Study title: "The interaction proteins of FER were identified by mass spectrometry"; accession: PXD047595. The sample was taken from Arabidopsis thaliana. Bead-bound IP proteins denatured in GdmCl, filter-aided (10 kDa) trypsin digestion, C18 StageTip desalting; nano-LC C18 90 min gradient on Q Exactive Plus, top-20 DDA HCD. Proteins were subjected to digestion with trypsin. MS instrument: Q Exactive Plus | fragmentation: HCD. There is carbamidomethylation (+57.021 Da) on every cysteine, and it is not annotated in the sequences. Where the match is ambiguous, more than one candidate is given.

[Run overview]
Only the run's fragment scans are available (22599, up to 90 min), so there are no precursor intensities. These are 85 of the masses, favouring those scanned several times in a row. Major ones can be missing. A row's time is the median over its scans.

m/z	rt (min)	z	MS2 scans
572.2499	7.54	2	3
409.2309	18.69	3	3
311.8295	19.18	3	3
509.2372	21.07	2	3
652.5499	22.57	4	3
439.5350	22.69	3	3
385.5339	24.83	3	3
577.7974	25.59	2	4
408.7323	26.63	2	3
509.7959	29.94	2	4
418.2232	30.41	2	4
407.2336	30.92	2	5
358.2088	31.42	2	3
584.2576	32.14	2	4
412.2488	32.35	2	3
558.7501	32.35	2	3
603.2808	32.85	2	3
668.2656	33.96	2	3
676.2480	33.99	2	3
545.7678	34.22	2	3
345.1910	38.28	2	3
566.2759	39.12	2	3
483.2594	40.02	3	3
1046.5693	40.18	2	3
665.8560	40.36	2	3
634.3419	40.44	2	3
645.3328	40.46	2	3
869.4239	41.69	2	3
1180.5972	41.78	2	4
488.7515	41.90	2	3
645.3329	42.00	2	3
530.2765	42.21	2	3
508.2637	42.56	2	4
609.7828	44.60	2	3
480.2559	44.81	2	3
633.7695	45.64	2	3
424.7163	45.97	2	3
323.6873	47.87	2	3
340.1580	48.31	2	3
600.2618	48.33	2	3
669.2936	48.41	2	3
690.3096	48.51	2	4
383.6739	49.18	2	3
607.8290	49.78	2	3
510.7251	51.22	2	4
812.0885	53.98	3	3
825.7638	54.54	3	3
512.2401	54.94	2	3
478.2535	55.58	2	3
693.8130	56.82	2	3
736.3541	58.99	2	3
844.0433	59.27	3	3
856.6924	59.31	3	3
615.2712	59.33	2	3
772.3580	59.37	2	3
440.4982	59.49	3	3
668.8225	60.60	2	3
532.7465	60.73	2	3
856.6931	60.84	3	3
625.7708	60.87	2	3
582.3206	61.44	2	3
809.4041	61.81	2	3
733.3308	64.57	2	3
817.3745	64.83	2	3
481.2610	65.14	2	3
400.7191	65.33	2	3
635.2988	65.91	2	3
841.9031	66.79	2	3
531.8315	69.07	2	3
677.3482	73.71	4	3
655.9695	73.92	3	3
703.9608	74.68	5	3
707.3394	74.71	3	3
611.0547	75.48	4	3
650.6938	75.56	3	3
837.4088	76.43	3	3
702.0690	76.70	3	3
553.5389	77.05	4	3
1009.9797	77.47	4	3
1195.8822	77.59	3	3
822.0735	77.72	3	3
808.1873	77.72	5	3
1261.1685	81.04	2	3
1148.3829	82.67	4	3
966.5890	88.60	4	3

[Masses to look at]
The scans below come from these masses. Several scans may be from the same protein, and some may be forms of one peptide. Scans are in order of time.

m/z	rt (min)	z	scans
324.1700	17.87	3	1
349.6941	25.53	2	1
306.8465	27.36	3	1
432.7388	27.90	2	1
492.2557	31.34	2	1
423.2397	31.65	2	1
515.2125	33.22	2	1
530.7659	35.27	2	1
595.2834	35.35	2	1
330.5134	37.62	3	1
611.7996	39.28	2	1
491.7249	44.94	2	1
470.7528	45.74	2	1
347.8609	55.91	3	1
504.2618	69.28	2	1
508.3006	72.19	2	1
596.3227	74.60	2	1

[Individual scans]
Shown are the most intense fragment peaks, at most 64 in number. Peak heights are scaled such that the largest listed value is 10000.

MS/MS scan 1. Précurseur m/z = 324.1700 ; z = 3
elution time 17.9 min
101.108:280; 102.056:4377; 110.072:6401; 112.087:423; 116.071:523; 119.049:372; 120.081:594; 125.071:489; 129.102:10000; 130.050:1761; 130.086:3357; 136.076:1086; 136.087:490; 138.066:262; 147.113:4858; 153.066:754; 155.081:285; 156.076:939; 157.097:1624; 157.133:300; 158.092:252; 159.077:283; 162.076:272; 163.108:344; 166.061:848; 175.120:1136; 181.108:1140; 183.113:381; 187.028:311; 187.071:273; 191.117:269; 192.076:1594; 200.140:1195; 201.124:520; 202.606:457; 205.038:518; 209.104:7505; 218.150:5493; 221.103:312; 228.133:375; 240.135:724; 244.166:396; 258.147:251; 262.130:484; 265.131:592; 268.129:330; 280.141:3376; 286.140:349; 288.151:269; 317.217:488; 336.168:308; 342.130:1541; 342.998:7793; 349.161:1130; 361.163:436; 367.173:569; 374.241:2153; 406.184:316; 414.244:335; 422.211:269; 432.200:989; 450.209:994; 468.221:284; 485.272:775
Ion assignments: y1 +K at 147.113; y2 +A at 218.150; y3 +V at 317.217; y4 +G at 374.241; b2 +AH at 209.104; b3 +A at 280.141; b4 +S at 367.173; b5 +T at 468.221; y1-H2O at 129.102; y1-NH3 at 130.086; y2-H2O at 200.140; y2-NH3 at 201.124; y5-H2O at 485.272; b3-H2O at 262.130; b4-H2O at 349.161; b5-H2O at 450.209; a2 at 181.108; GV internal at 157.097; AS internal at 159.077; EG internal at 187.071; GVA internal at 228.133; EGV-H2O internal at 268.129; EGV internal at 286.140; imm(K) at 101.108; imm(E) at 102.056; imm(H) at 110.072
Call: AHASTEGVAK (prob. 99%)

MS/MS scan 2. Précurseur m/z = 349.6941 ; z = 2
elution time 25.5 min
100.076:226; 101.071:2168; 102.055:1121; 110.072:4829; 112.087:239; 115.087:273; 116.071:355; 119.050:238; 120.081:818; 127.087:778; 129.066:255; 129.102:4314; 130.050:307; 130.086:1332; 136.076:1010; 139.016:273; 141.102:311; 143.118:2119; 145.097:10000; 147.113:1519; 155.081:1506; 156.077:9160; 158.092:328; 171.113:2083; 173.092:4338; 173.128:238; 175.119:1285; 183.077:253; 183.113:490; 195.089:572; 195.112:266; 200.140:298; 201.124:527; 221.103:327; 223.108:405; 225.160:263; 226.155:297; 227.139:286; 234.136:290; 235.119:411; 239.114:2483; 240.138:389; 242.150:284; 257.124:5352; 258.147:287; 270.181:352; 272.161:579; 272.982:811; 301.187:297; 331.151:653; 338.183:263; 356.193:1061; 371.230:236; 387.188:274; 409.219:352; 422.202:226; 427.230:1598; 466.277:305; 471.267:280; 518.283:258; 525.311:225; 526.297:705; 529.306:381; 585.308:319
Ion assignments: y1 +H at 156.077; y2 +T at 257.124; y3 +V at 356.193; y4 +A at 427.230; y5 +V at 526.297; b2 +TA at 173.092; b3 +V at 272.161; y2-H2O at 239.114; y3-H2O at 338.183; y4-H2O at 409.219; b2-H2O at 155.081; a2 at 145.097; AV-CO internal at 143.118; AV internal at 171.113; VT-CO internal at 173.128; VT-H2O internal at 183.113; VT internal at 201.124; AVA internal at 242.150; VAV internal at 270.181; VAVT internal at 371.230; imm(H) at 110.072
Call: TAVAVTH (prob. 98%)

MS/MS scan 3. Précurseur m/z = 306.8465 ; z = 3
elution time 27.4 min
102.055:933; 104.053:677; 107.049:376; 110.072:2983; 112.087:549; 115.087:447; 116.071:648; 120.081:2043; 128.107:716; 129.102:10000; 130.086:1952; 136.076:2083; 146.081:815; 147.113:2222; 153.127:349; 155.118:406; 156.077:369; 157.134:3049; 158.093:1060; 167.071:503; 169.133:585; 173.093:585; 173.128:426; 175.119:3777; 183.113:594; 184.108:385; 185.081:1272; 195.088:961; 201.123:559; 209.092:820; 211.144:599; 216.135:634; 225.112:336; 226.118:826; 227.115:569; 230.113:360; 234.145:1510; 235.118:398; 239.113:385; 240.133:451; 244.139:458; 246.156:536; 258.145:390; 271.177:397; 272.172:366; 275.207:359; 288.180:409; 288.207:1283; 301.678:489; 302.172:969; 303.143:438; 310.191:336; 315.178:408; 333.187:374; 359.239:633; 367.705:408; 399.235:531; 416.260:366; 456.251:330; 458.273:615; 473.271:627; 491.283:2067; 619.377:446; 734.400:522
Ion assignments: y1 +K at 147.113; y2 +S at 234.145; y5 +GSL at 491.283; y6 +K at 619.377; y6++ at 310.191; y7 +D at 734.400; y7++ at 367.705; y1-H2O at 129.102; y1-NH3 at 130.086; y2-H2O at 216.135; y5-H2O at 473.271; y6-NH3++ at 301.678; a2 at 157.134; GSL-H2O internal at 240.133; GSL internal at 258.145
Call: AIDKGSLSK (prob. 99%)

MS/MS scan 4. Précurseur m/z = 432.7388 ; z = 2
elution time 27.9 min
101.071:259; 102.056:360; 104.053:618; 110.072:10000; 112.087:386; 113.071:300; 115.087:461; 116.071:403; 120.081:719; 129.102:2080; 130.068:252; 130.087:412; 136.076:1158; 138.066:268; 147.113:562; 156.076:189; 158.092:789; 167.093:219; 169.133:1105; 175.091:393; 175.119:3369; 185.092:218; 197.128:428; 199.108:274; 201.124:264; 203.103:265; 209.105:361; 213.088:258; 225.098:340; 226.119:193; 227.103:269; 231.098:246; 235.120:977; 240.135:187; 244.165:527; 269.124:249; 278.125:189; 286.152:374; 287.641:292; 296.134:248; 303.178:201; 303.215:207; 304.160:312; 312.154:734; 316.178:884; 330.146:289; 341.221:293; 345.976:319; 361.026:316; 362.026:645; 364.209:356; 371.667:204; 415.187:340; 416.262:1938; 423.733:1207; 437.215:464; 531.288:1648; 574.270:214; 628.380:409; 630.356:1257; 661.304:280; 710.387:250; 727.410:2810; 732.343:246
Ion assignments: y1 +R at 175.119; y2 +Q at 303.178; y3 +L at 416.262; y4 +D at 531.288; y5 +V at 630.356; y6 +P at 727.410; y6++ at 364.209; b2 +HP at 235.120; y1-NH3 at 158.092; y2-NH3 at 286.152; y6-NH3 at 710.387; b3-H2O at 316.178; p-H2O++ at 423.733; PV-CO internal at 169.133; PV internal at 197.128; PVD internal at 312.154; imm(Q) at 101.071; imm(H) at 110.072; imm(R-NH3) at 112.087
Call: HPVDLQR (prob. 99%)

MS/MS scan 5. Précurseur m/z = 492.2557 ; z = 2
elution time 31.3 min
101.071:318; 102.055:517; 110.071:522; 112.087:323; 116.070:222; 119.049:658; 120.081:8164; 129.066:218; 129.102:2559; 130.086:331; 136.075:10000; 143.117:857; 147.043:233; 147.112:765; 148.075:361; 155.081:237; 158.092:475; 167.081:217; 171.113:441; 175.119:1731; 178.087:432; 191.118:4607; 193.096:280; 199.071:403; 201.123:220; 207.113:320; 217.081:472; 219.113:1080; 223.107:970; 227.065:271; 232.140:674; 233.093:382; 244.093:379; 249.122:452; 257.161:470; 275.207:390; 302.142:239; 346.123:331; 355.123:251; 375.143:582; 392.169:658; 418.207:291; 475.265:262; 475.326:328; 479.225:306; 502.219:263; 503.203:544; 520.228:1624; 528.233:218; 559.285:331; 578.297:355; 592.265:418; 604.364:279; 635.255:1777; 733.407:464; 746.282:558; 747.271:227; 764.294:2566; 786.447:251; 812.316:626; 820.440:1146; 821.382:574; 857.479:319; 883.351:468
Ion assignments: y1 +K at 147.112; y2 +K at 275.207; y4 +SL at 475.326; y5 +E at 604.364; y6 +E at 733.407; y7 +S at 820.440; y1-H2O at 129.102; y1-NH3 at 130.086; b2-H2O at 233.093; a2 at 223.107; SEE internal at 346.123; imm(E) at 102.055; imm(Y) at 136.075
Call: YSEESLKK (prob. 95%)

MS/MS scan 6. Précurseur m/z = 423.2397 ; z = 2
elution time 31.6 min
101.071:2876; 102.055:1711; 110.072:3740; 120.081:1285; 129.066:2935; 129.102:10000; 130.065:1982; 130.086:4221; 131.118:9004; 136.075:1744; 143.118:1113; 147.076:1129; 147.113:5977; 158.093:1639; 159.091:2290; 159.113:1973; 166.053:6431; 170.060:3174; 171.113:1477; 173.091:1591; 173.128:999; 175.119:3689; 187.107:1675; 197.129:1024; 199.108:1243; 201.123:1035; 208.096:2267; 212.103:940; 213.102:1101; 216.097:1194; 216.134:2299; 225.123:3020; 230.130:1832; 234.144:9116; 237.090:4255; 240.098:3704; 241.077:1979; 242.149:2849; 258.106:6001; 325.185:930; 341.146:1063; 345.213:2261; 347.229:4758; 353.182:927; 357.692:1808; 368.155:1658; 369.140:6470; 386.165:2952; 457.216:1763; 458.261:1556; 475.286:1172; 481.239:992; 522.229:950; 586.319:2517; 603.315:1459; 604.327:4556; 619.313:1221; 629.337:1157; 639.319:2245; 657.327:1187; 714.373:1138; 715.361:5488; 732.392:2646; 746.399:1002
Ion assignments: y1 +K at 147.113; y2 +S at 234.144; y3 +I at 347.229; y4 +Q at 475.286; y5 +E at 604.327; y6 +Q at 732.392; b2 +LQ at 242.149; y1-H2O at 129.102; y1-NH3 at 130.086; y2-H2O at 216.134; y4-NH3 at 458.261; y5-H2O at 586.319; y6-H2O at 714.373; y6-NH3 at 715.361; y6-H2O++ at 357.692; b2-NH3 at 225.123; b3-H2O at 353.182; b4-H2O at 481.239; QEQ-H2O internal at 368.155; QEQ internal at 386.165; imm(Q) at 101.071; imm(E) at 102.055
Call: LQEQISK (prob. 99%)

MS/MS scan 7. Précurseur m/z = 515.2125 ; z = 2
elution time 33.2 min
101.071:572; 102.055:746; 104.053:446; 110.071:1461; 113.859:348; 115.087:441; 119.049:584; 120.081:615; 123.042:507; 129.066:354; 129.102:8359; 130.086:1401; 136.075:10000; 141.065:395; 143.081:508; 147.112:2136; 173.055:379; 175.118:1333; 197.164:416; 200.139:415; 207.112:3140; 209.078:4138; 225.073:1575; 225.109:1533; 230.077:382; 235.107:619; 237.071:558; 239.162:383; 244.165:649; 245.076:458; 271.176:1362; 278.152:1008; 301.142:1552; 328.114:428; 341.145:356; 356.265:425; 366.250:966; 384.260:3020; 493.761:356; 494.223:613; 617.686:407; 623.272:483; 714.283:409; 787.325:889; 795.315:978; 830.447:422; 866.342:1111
Ion assignments: y1 +K at 147.112; y2 +M at 278.152; y4 +SE at 494.223; y5 +E at 623.272; y7 +GD at 795.315; y8 +A at 866.342; b2 +YA at 235.107; y1-H2O at 129.102; y1-NH3 at 130.086; a2 at 207.112; imm(E) at 102.055; imm(M) at 104.053; imm(Y) at 136.075
Call: YAGDESEMK (prob. 99%)

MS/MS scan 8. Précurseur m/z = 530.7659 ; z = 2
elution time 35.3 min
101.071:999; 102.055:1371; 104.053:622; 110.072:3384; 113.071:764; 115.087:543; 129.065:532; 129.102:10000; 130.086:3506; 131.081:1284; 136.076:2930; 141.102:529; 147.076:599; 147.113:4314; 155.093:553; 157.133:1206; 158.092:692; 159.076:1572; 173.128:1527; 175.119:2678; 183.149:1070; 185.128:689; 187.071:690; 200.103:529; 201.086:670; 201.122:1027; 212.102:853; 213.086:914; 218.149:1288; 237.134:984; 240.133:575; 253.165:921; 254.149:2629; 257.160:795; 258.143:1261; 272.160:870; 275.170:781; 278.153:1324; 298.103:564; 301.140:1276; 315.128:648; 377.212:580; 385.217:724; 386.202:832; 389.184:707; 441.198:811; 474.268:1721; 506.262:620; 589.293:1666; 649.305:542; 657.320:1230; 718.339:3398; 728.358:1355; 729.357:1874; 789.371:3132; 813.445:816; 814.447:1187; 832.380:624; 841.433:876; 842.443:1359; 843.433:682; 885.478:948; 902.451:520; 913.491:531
Ion assignments: y1 +K at 147.113; y2 +Q at 275.170; y4 +AQ at 474.268; y5 +D at 589.293; y6 +E at 718.339; y7 +A at 789.371; y8 +L at 902.451; b2 +AS at 159.076; b3 +L at 272.160; y1-H2O at 129.102; y1-NH3 at 130.086; y2-H2O at 257.160; y2-NH3 at 258.143; y3-H2O at 385.217; y3-NH3 at 386.202; b3-H2O at 254.149; a2 at 131.081; DAQ internal at 315.128; imm(Q) at 101.071; imm(E) at 102.055
Call: ASLAEDAQQK (prob. 99%)

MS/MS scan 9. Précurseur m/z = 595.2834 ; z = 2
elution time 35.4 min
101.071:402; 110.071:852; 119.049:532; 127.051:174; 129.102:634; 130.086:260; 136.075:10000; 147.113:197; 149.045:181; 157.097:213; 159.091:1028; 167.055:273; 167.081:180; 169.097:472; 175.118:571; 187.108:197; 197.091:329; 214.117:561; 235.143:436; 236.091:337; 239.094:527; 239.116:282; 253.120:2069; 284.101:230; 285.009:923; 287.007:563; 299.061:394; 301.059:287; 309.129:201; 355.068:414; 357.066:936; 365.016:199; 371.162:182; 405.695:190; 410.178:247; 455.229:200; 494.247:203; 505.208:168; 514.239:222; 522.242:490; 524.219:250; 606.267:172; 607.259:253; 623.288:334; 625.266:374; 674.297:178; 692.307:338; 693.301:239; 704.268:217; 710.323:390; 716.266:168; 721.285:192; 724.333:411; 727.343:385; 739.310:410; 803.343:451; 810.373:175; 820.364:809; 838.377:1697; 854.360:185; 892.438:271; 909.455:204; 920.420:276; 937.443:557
Ion assignments: y2 +YA at 253.120; b2 +VN at 214.117; b6 at 522.242; b7 +T at 623.288; b8 +S at 710.323; b9 +Q at 838.377; b10 +V at 937.443; b2-NH3 at 197.091; b6-NH3 at 505.208; b7-NH3 at 606.267; b8-H2O at 692.307; b8-NH3 at 693.301; b9-H2O at 820.364; b10-NH3 at 920.420; a6 at 494.247; a10 at 909.455; GGGH internal at 309.129; imm(Q) at 101.071; imm(H) at 110.071; imm(Y) at 136.075
Call: VNGGGHTSQVYA (prob. 99%)

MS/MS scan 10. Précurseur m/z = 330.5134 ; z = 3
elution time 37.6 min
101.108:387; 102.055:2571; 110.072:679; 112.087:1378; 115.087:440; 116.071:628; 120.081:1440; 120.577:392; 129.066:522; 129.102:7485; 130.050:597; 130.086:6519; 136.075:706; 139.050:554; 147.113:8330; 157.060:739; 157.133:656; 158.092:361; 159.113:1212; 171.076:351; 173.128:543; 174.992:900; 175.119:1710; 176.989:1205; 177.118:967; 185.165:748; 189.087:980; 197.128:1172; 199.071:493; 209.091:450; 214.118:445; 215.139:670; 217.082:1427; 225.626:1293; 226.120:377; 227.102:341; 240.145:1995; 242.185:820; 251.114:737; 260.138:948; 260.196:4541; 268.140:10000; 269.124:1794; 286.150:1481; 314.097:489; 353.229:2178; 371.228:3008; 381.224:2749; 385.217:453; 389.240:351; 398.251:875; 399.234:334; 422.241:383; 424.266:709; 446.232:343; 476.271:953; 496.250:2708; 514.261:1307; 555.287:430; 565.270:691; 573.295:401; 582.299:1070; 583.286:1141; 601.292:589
Ion assignments: y1 +K at 147.113; y2 +L at 260.196; y3 +E at 389.240; y4 +S at 476.271; b2 +ER at 286.150; b3 +L at 399.234; b4 +D at 514.261; b5 +S at 601.292; y1-H2O at 129.102; y1-NH3 at 130.086; y2-H2O at 242.185; y3-H2O at 371.228; b2-H2O at 268.140; b2-NH3 at 269.124; b3-H2O at 381.224; b4-H2O at 496.250; b5-H2O at 583.286; a1 at 102.055; a5 at 573.295; SE-CO internal at 189.087; SE-H2O internal at 199.071; SE internal at 217.082; RLD internal at 385.217; imm(K) at 101.108; imm(R-NH3) at 112.087
Call: ERLDSELK (prob. 99%)

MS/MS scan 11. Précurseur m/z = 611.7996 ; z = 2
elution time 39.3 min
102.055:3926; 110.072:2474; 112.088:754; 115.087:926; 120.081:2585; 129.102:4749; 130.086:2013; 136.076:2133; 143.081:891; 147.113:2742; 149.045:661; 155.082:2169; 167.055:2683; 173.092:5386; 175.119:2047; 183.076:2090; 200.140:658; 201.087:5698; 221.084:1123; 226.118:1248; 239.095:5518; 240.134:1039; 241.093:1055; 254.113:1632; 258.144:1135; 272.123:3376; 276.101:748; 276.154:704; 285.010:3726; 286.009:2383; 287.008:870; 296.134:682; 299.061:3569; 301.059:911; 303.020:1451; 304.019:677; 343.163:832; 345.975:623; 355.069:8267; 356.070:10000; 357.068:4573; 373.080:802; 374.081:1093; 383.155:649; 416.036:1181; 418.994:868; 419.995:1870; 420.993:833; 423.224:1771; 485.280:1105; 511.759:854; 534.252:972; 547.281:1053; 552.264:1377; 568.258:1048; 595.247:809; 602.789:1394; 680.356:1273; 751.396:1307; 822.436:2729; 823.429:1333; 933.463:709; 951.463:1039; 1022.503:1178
Ion assignments: y1 +K at 147.113; y2 +E at 276.154; y3 +F at 423.224; y4 +E at 552.264; y5 +K at 680.356; y6 +A at 751.396; y7 +A at 822.436; y8 +E at 951.463; y9 +A at 1022.503; y9++ at 511.759; y10++ +A at 547.281; b2 +EA at 201.087; b3 +A at 272.123; y1-H2O at 129.102; y1-NH3 at 130.086; y2-H2O at 258.144; y4-H2O at 534.252; y8-H2O at 933.463; b2-H2O at 183.076; b3-H2O at 254.113; b4-H2O at 383.155; a1 at 102.055; a2 at 173.092; p-H2O++ at 602.789; AAEA internal at 343.163; imm(F) at 120.081
Call: EAAEAAKEFEK (prob. 99%)

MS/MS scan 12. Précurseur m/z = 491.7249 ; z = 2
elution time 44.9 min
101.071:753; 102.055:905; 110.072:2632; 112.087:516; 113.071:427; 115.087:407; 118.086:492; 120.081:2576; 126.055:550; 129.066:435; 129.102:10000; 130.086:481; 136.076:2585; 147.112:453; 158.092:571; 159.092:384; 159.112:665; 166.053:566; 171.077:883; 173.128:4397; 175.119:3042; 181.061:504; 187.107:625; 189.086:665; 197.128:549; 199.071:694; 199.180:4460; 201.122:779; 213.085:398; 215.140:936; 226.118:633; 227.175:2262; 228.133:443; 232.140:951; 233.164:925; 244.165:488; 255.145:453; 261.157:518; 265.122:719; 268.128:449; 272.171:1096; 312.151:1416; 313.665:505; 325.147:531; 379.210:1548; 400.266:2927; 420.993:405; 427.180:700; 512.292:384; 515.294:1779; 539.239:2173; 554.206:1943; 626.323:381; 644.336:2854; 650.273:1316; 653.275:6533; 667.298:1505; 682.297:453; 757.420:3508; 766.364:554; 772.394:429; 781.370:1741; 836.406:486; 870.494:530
Ion assignments: y1 +R at 175.119; y2 +G at 232.140; y3 +F at 379.210; y4 +C at 539.239; y5 +Q at 667.298; y6 +V at 766.364; y1-NH3 at 158.092; y5-NH3 at 650.273; b2-H2O at 199.071; b4-NH3 at 427.180; a1 at 102.055; a2 at 189.086; imm(Q) at 101.071; imm(R-NH3) at 112.087; imm(F) at 120.081
Call: ESVQCFGR (prob. 99%)

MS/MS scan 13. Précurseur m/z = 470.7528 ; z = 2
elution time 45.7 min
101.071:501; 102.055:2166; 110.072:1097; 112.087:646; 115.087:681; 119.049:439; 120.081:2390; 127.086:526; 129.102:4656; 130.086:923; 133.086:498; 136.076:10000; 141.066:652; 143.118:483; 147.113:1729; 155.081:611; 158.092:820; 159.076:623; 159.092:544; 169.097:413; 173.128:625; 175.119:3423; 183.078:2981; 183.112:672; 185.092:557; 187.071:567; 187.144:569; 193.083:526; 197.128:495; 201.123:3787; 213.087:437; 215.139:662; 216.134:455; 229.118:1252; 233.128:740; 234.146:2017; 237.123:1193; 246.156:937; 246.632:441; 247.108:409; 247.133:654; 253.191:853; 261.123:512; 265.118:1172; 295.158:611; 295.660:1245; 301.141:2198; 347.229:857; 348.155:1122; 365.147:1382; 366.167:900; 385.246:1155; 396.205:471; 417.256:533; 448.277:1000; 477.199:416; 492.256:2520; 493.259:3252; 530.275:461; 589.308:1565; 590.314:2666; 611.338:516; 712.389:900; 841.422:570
Ion assignments: y1 +K at 147.113; y2 +S at 234.146; y3 +L at 347.229; y4 +T at 448.277; y5 +Y at 611.338; y6 +T at 712.389; y7 +E at 841.422; b2 +VE at 229.118; y1-H2O at 129.102; y1-NH3 at 130.086; y2-H2O at 216.134; a2 at 201.123; TYT-H2O internal at 348.155; TYT internal at 366.167; imm(E) at 102.055; imm(Y) at 136.076
Call: VETYTLSK (prob. 99%)

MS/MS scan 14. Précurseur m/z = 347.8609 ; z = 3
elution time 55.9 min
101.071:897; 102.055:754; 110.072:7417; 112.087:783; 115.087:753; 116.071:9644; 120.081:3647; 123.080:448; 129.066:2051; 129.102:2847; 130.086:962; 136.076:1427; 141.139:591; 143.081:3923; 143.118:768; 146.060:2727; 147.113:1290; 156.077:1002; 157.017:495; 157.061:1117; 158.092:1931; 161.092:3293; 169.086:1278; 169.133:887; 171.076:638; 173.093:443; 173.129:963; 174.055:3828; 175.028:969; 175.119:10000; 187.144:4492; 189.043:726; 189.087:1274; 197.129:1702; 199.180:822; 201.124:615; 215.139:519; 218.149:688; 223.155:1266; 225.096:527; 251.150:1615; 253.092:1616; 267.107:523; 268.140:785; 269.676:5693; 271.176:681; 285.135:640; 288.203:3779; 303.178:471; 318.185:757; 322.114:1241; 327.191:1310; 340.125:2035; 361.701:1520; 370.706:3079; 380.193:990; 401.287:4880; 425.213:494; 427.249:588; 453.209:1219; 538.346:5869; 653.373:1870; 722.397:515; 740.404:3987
Ion assignments: y1 +R at 175.119; y2 +L at 288.203; y3 +I at 401.287; y4 +H at 538.346; y4++ at 269.676; y5 +D at 653.373; y5++ at 327.191; y6 +S at 740.404; y6++ at 370.706; y7++ +L at 427.249; b2 +ST at 189.087; y1-NH3 at 158.092; y2-NH3 at 271.176; y5-H2O++ at 318.185; y6-H2O at 722.397; y6-H2O++ at 361.701; b2-H2O at 171.076; a2 at 161.092; LS-CO internal at 173.129; TL-CO internal at 187.144; TL-H2O internal at 197.129; LS internal at 201.124; TL internal at 215.139; HI-CO internal at 223.155; HI internal at 251.150; DH internal at 253.092; SDH-H2O internal at 322.114; SDH internal at 340.125; LSDH internal at 453.209; imm(H) at 110.072; imm(R-NH3) at 112.087
Call: STLSDHILR (prob. 99%)

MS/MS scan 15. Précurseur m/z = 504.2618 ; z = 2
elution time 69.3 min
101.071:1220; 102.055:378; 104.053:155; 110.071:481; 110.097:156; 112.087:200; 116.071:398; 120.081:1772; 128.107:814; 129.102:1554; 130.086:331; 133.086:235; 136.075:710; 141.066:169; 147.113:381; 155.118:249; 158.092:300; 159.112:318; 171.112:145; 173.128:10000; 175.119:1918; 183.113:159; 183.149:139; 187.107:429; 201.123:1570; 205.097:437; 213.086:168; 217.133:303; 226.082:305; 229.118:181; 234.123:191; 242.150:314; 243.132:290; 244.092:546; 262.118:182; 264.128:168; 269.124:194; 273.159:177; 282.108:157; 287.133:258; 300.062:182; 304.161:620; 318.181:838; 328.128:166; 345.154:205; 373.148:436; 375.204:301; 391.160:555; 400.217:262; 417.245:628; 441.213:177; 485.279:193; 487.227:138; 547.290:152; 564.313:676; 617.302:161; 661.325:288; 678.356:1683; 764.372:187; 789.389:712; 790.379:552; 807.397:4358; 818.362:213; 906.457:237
Ion assignments: y1 +R at 175.119; y2 +E at 304.161; y3 +L at 417.245; y4 +F at 564.313; y5 +N at 678.356; y6 +E at 807.397; b2 +TV at 201.123; y1-NH3 at 158.092; y2-NH3 at 287.133; y3-NH3 at 400.217; y4-NH3 at 547.290; y5-NH3 at 661.325; y6-H2O at 789.389; y6-NH3 at 790.379; b2-H2O at 183.113; a2 at 173.128; EN-H2O internal at 226.082; VE internal at 229.118; NF-CO internal at 234.123; LE internal at 243.132; EN internal at 244.092; NF internal at 262.118; ENF-H2O internal at 373.148; NFL internal at 375.204; ENF internal at 391.160; imm(E) at 102.055; imm(R-NH3) at 112.087; imm(F) at 120.081
Call: TVENFLER (prob. 99%)

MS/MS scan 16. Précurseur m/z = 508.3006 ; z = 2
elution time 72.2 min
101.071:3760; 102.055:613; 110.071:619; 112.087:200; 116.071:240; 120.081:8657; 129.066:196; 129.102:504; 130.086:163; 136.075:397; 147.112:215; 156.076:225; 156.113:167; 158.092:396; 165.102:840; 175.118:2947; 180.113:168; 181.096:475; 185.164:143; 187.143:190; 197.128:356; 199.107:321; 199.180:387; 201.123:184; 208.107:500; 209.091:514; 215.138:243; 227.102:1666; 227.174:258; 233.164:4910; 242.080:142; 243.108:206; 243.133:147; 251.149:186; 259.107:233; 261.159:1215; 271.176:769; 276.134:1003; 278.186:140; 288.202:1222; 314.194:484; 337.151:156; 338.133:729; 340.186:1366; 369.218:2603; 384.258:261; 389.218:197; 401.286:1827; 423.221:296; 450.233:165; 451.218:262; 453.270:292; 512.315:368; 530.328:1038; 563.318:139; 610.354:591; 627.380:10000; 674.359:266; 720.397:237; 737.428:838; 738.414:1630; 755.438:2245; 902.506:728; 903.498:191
Ion assignments: y1 +R at 175.118; y2 +L at 288.202; y3 +I at 401.286; y4 +E at 530.328; y5 +P at 627.380; y5++ at 314.194; y6 +Q at 755.438; y7 +F at 902.506; b2 +LF at 261.159; b3 +Q at 389.218; y1-NH3 at 158.092; y2-NH3 at 271.176; y3-NH3 at 384.258; y4-H2O at 512.315; y5-NH3 at 610.354; y6-H2O at 737.428; y6-NH3 at 738.414; y6-H2O++ at 369.218; a2 at 233.164; PE-CO internal at 199.107; IL-CO internal at 199.180; PE-H2O internal at 209.091; EI-CO internal at 215.138; PE internal at 227.102; IL internal at 227.174; EI internal at 243.133; FQ internal at 276.134; PEI internal at 340.186; PEIL internal at 453.270; imm(Q) at 101.071; imm(E) at 102.055; imm(R-NH3) at 112.087; imm(F) at 120.081
Call: LFQPEILR (prob. 99%)

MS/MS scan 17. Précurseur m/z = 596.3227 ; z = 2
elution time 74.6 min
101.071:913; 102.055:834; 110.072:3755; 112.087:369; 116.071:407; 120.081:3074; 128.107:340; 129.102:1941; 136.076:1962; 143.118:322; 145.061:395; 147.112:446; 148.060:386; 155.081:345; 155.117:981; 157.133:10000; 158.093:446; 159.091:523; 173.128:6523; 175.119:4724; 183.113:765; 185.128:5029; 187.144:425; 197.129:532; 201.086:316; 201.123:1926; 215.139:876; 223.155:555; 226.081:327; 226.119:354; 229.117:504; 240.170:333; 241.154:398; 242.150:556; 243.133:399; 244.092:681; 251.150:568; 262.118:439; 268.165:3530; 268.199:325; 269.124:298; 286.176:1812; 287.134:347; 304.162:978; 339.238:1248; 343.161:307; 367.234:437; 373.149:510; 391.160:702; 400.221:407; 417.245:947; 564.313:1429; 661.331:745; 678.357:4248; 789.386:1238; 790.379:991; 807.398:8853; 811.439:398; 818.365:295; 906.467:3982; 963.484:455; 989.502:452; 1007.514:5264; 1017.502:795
Relative to scan 15, the neutral mass is about 184.12 Da heavier. Shared peaks include scan 15's y1, y2, y3, y4, y5 and y6.
Ion assignments: y1 +R at 175.119; y2 +E at 304.162; y3 +L at 417.245; y4 +F at 564.313; y5 +N at 678.357; y6 +E at 807.398; y7 +V at 906.467; y8 +T at 1007.514; b2 +AL at 185.128; b3 +T at 286.176; y1-NH3 at 158.093; y2-NH3 at 287.134; y3-NH3 at 400.221; y5-NH3 at 661.331; y6-H2O at 789.386; y6-NH3 at 790.379; y8-H2O at 989.502; b3-H2O at 268.165; b4-H2O at 367.234; a2 at 157.133; TV-CO internal at 173.128; TV-H2O internal at 183.113; LT-CO internal at 187.144; LT-H2O internal at 197.129; TV internal at 201.123; LT internal at 215.139; EN-H2O internal at 226.081; VE internal at 229.117; LE internal at 243.133; EN internal at 244.092; NF internal at 262.118; VEN internal at 343.161; ENF-H2O internal at 373.149; ENF internal at 391.160; imm(E) at 102.055; imm(R-NH3) at 112.087; imm(F) at 120.081
Call: ALTVENFLER (prob. 99%)

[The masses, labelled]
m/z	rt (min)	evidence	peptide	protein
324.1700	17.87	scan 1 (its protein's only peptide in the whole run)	AHASTEGVAK	PGK3 (rests on one peptide)
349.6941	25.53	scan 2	TAVAVTH	RPS16A (or a close relative)
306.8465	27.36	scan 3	AIDKGSLSK	OEP161
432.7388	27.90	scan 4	HPVDLQR	HTH
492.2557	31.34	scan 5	YSEESLKK	RD21A
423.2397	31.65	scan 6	LQEQISK	VHA-C (or a close relative)
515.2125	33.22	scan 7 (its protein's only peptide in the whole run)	YAGDESEMK	CCD4 (rests on one peptide)
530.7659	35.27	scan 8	ASLAEDAQQK	PTAC16
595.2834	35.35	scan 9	VNGGGHTSQVYA	RPS16A (or a close relative)
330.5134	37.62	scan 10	ERLDSELK	RPS9B
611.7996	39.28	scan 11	EAAEAAKEFEK	PTAC16
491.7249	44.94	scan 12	ESVQCFGR	RPS16A (or a close relative)
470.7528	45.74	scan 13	VETYTLSK	ACLB-1 (or a close relative)
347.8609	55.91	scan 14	STLSDHILR	ACLB-1 (or a close relative)
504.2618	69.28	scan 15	TVENFLER	RPS9B (or a close relative)
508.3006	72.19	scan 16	LFQPEILR	RPS16A (or a close relative)
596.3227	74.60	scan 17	ALTVENFLER	RPS9B (or a close relative)

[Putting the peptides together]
- Scans 2, 9, 12 and 16: 4 peptides of Small ribosomal subunit protein uS9z (RPS16A, Q9SK22). These scans cover residues 8-15, 18-24, 41-48 and 72-83 of its 146 residues. Each could also come from a close relative.
- Scans 8 and 11: 2 peptides of Protein PLASTID TRANSCRIPTIONALLY ACTIVE 16, chloroplastic (PTAC16, Q9STF2). These scans cover residues 371-381 and 394-403 of its 510 residues.
- Scans 10, 15 and 17: 3 peptides of Small ribosomal subunit protein uS4z (RPS9B, Q9LXG1). These scans cover residues 24-31 and 100-109 of its 198 residues. 2 of the peptides could also come from a close relative.
- Scans 13 and 14: 2 peptides of ATP-citrate synthase beta chain protein 1 (ACLB-1, Q9C522). These scans cover residues 208-216 and 523-530 of its 608 residues. Each could also come from a close relative.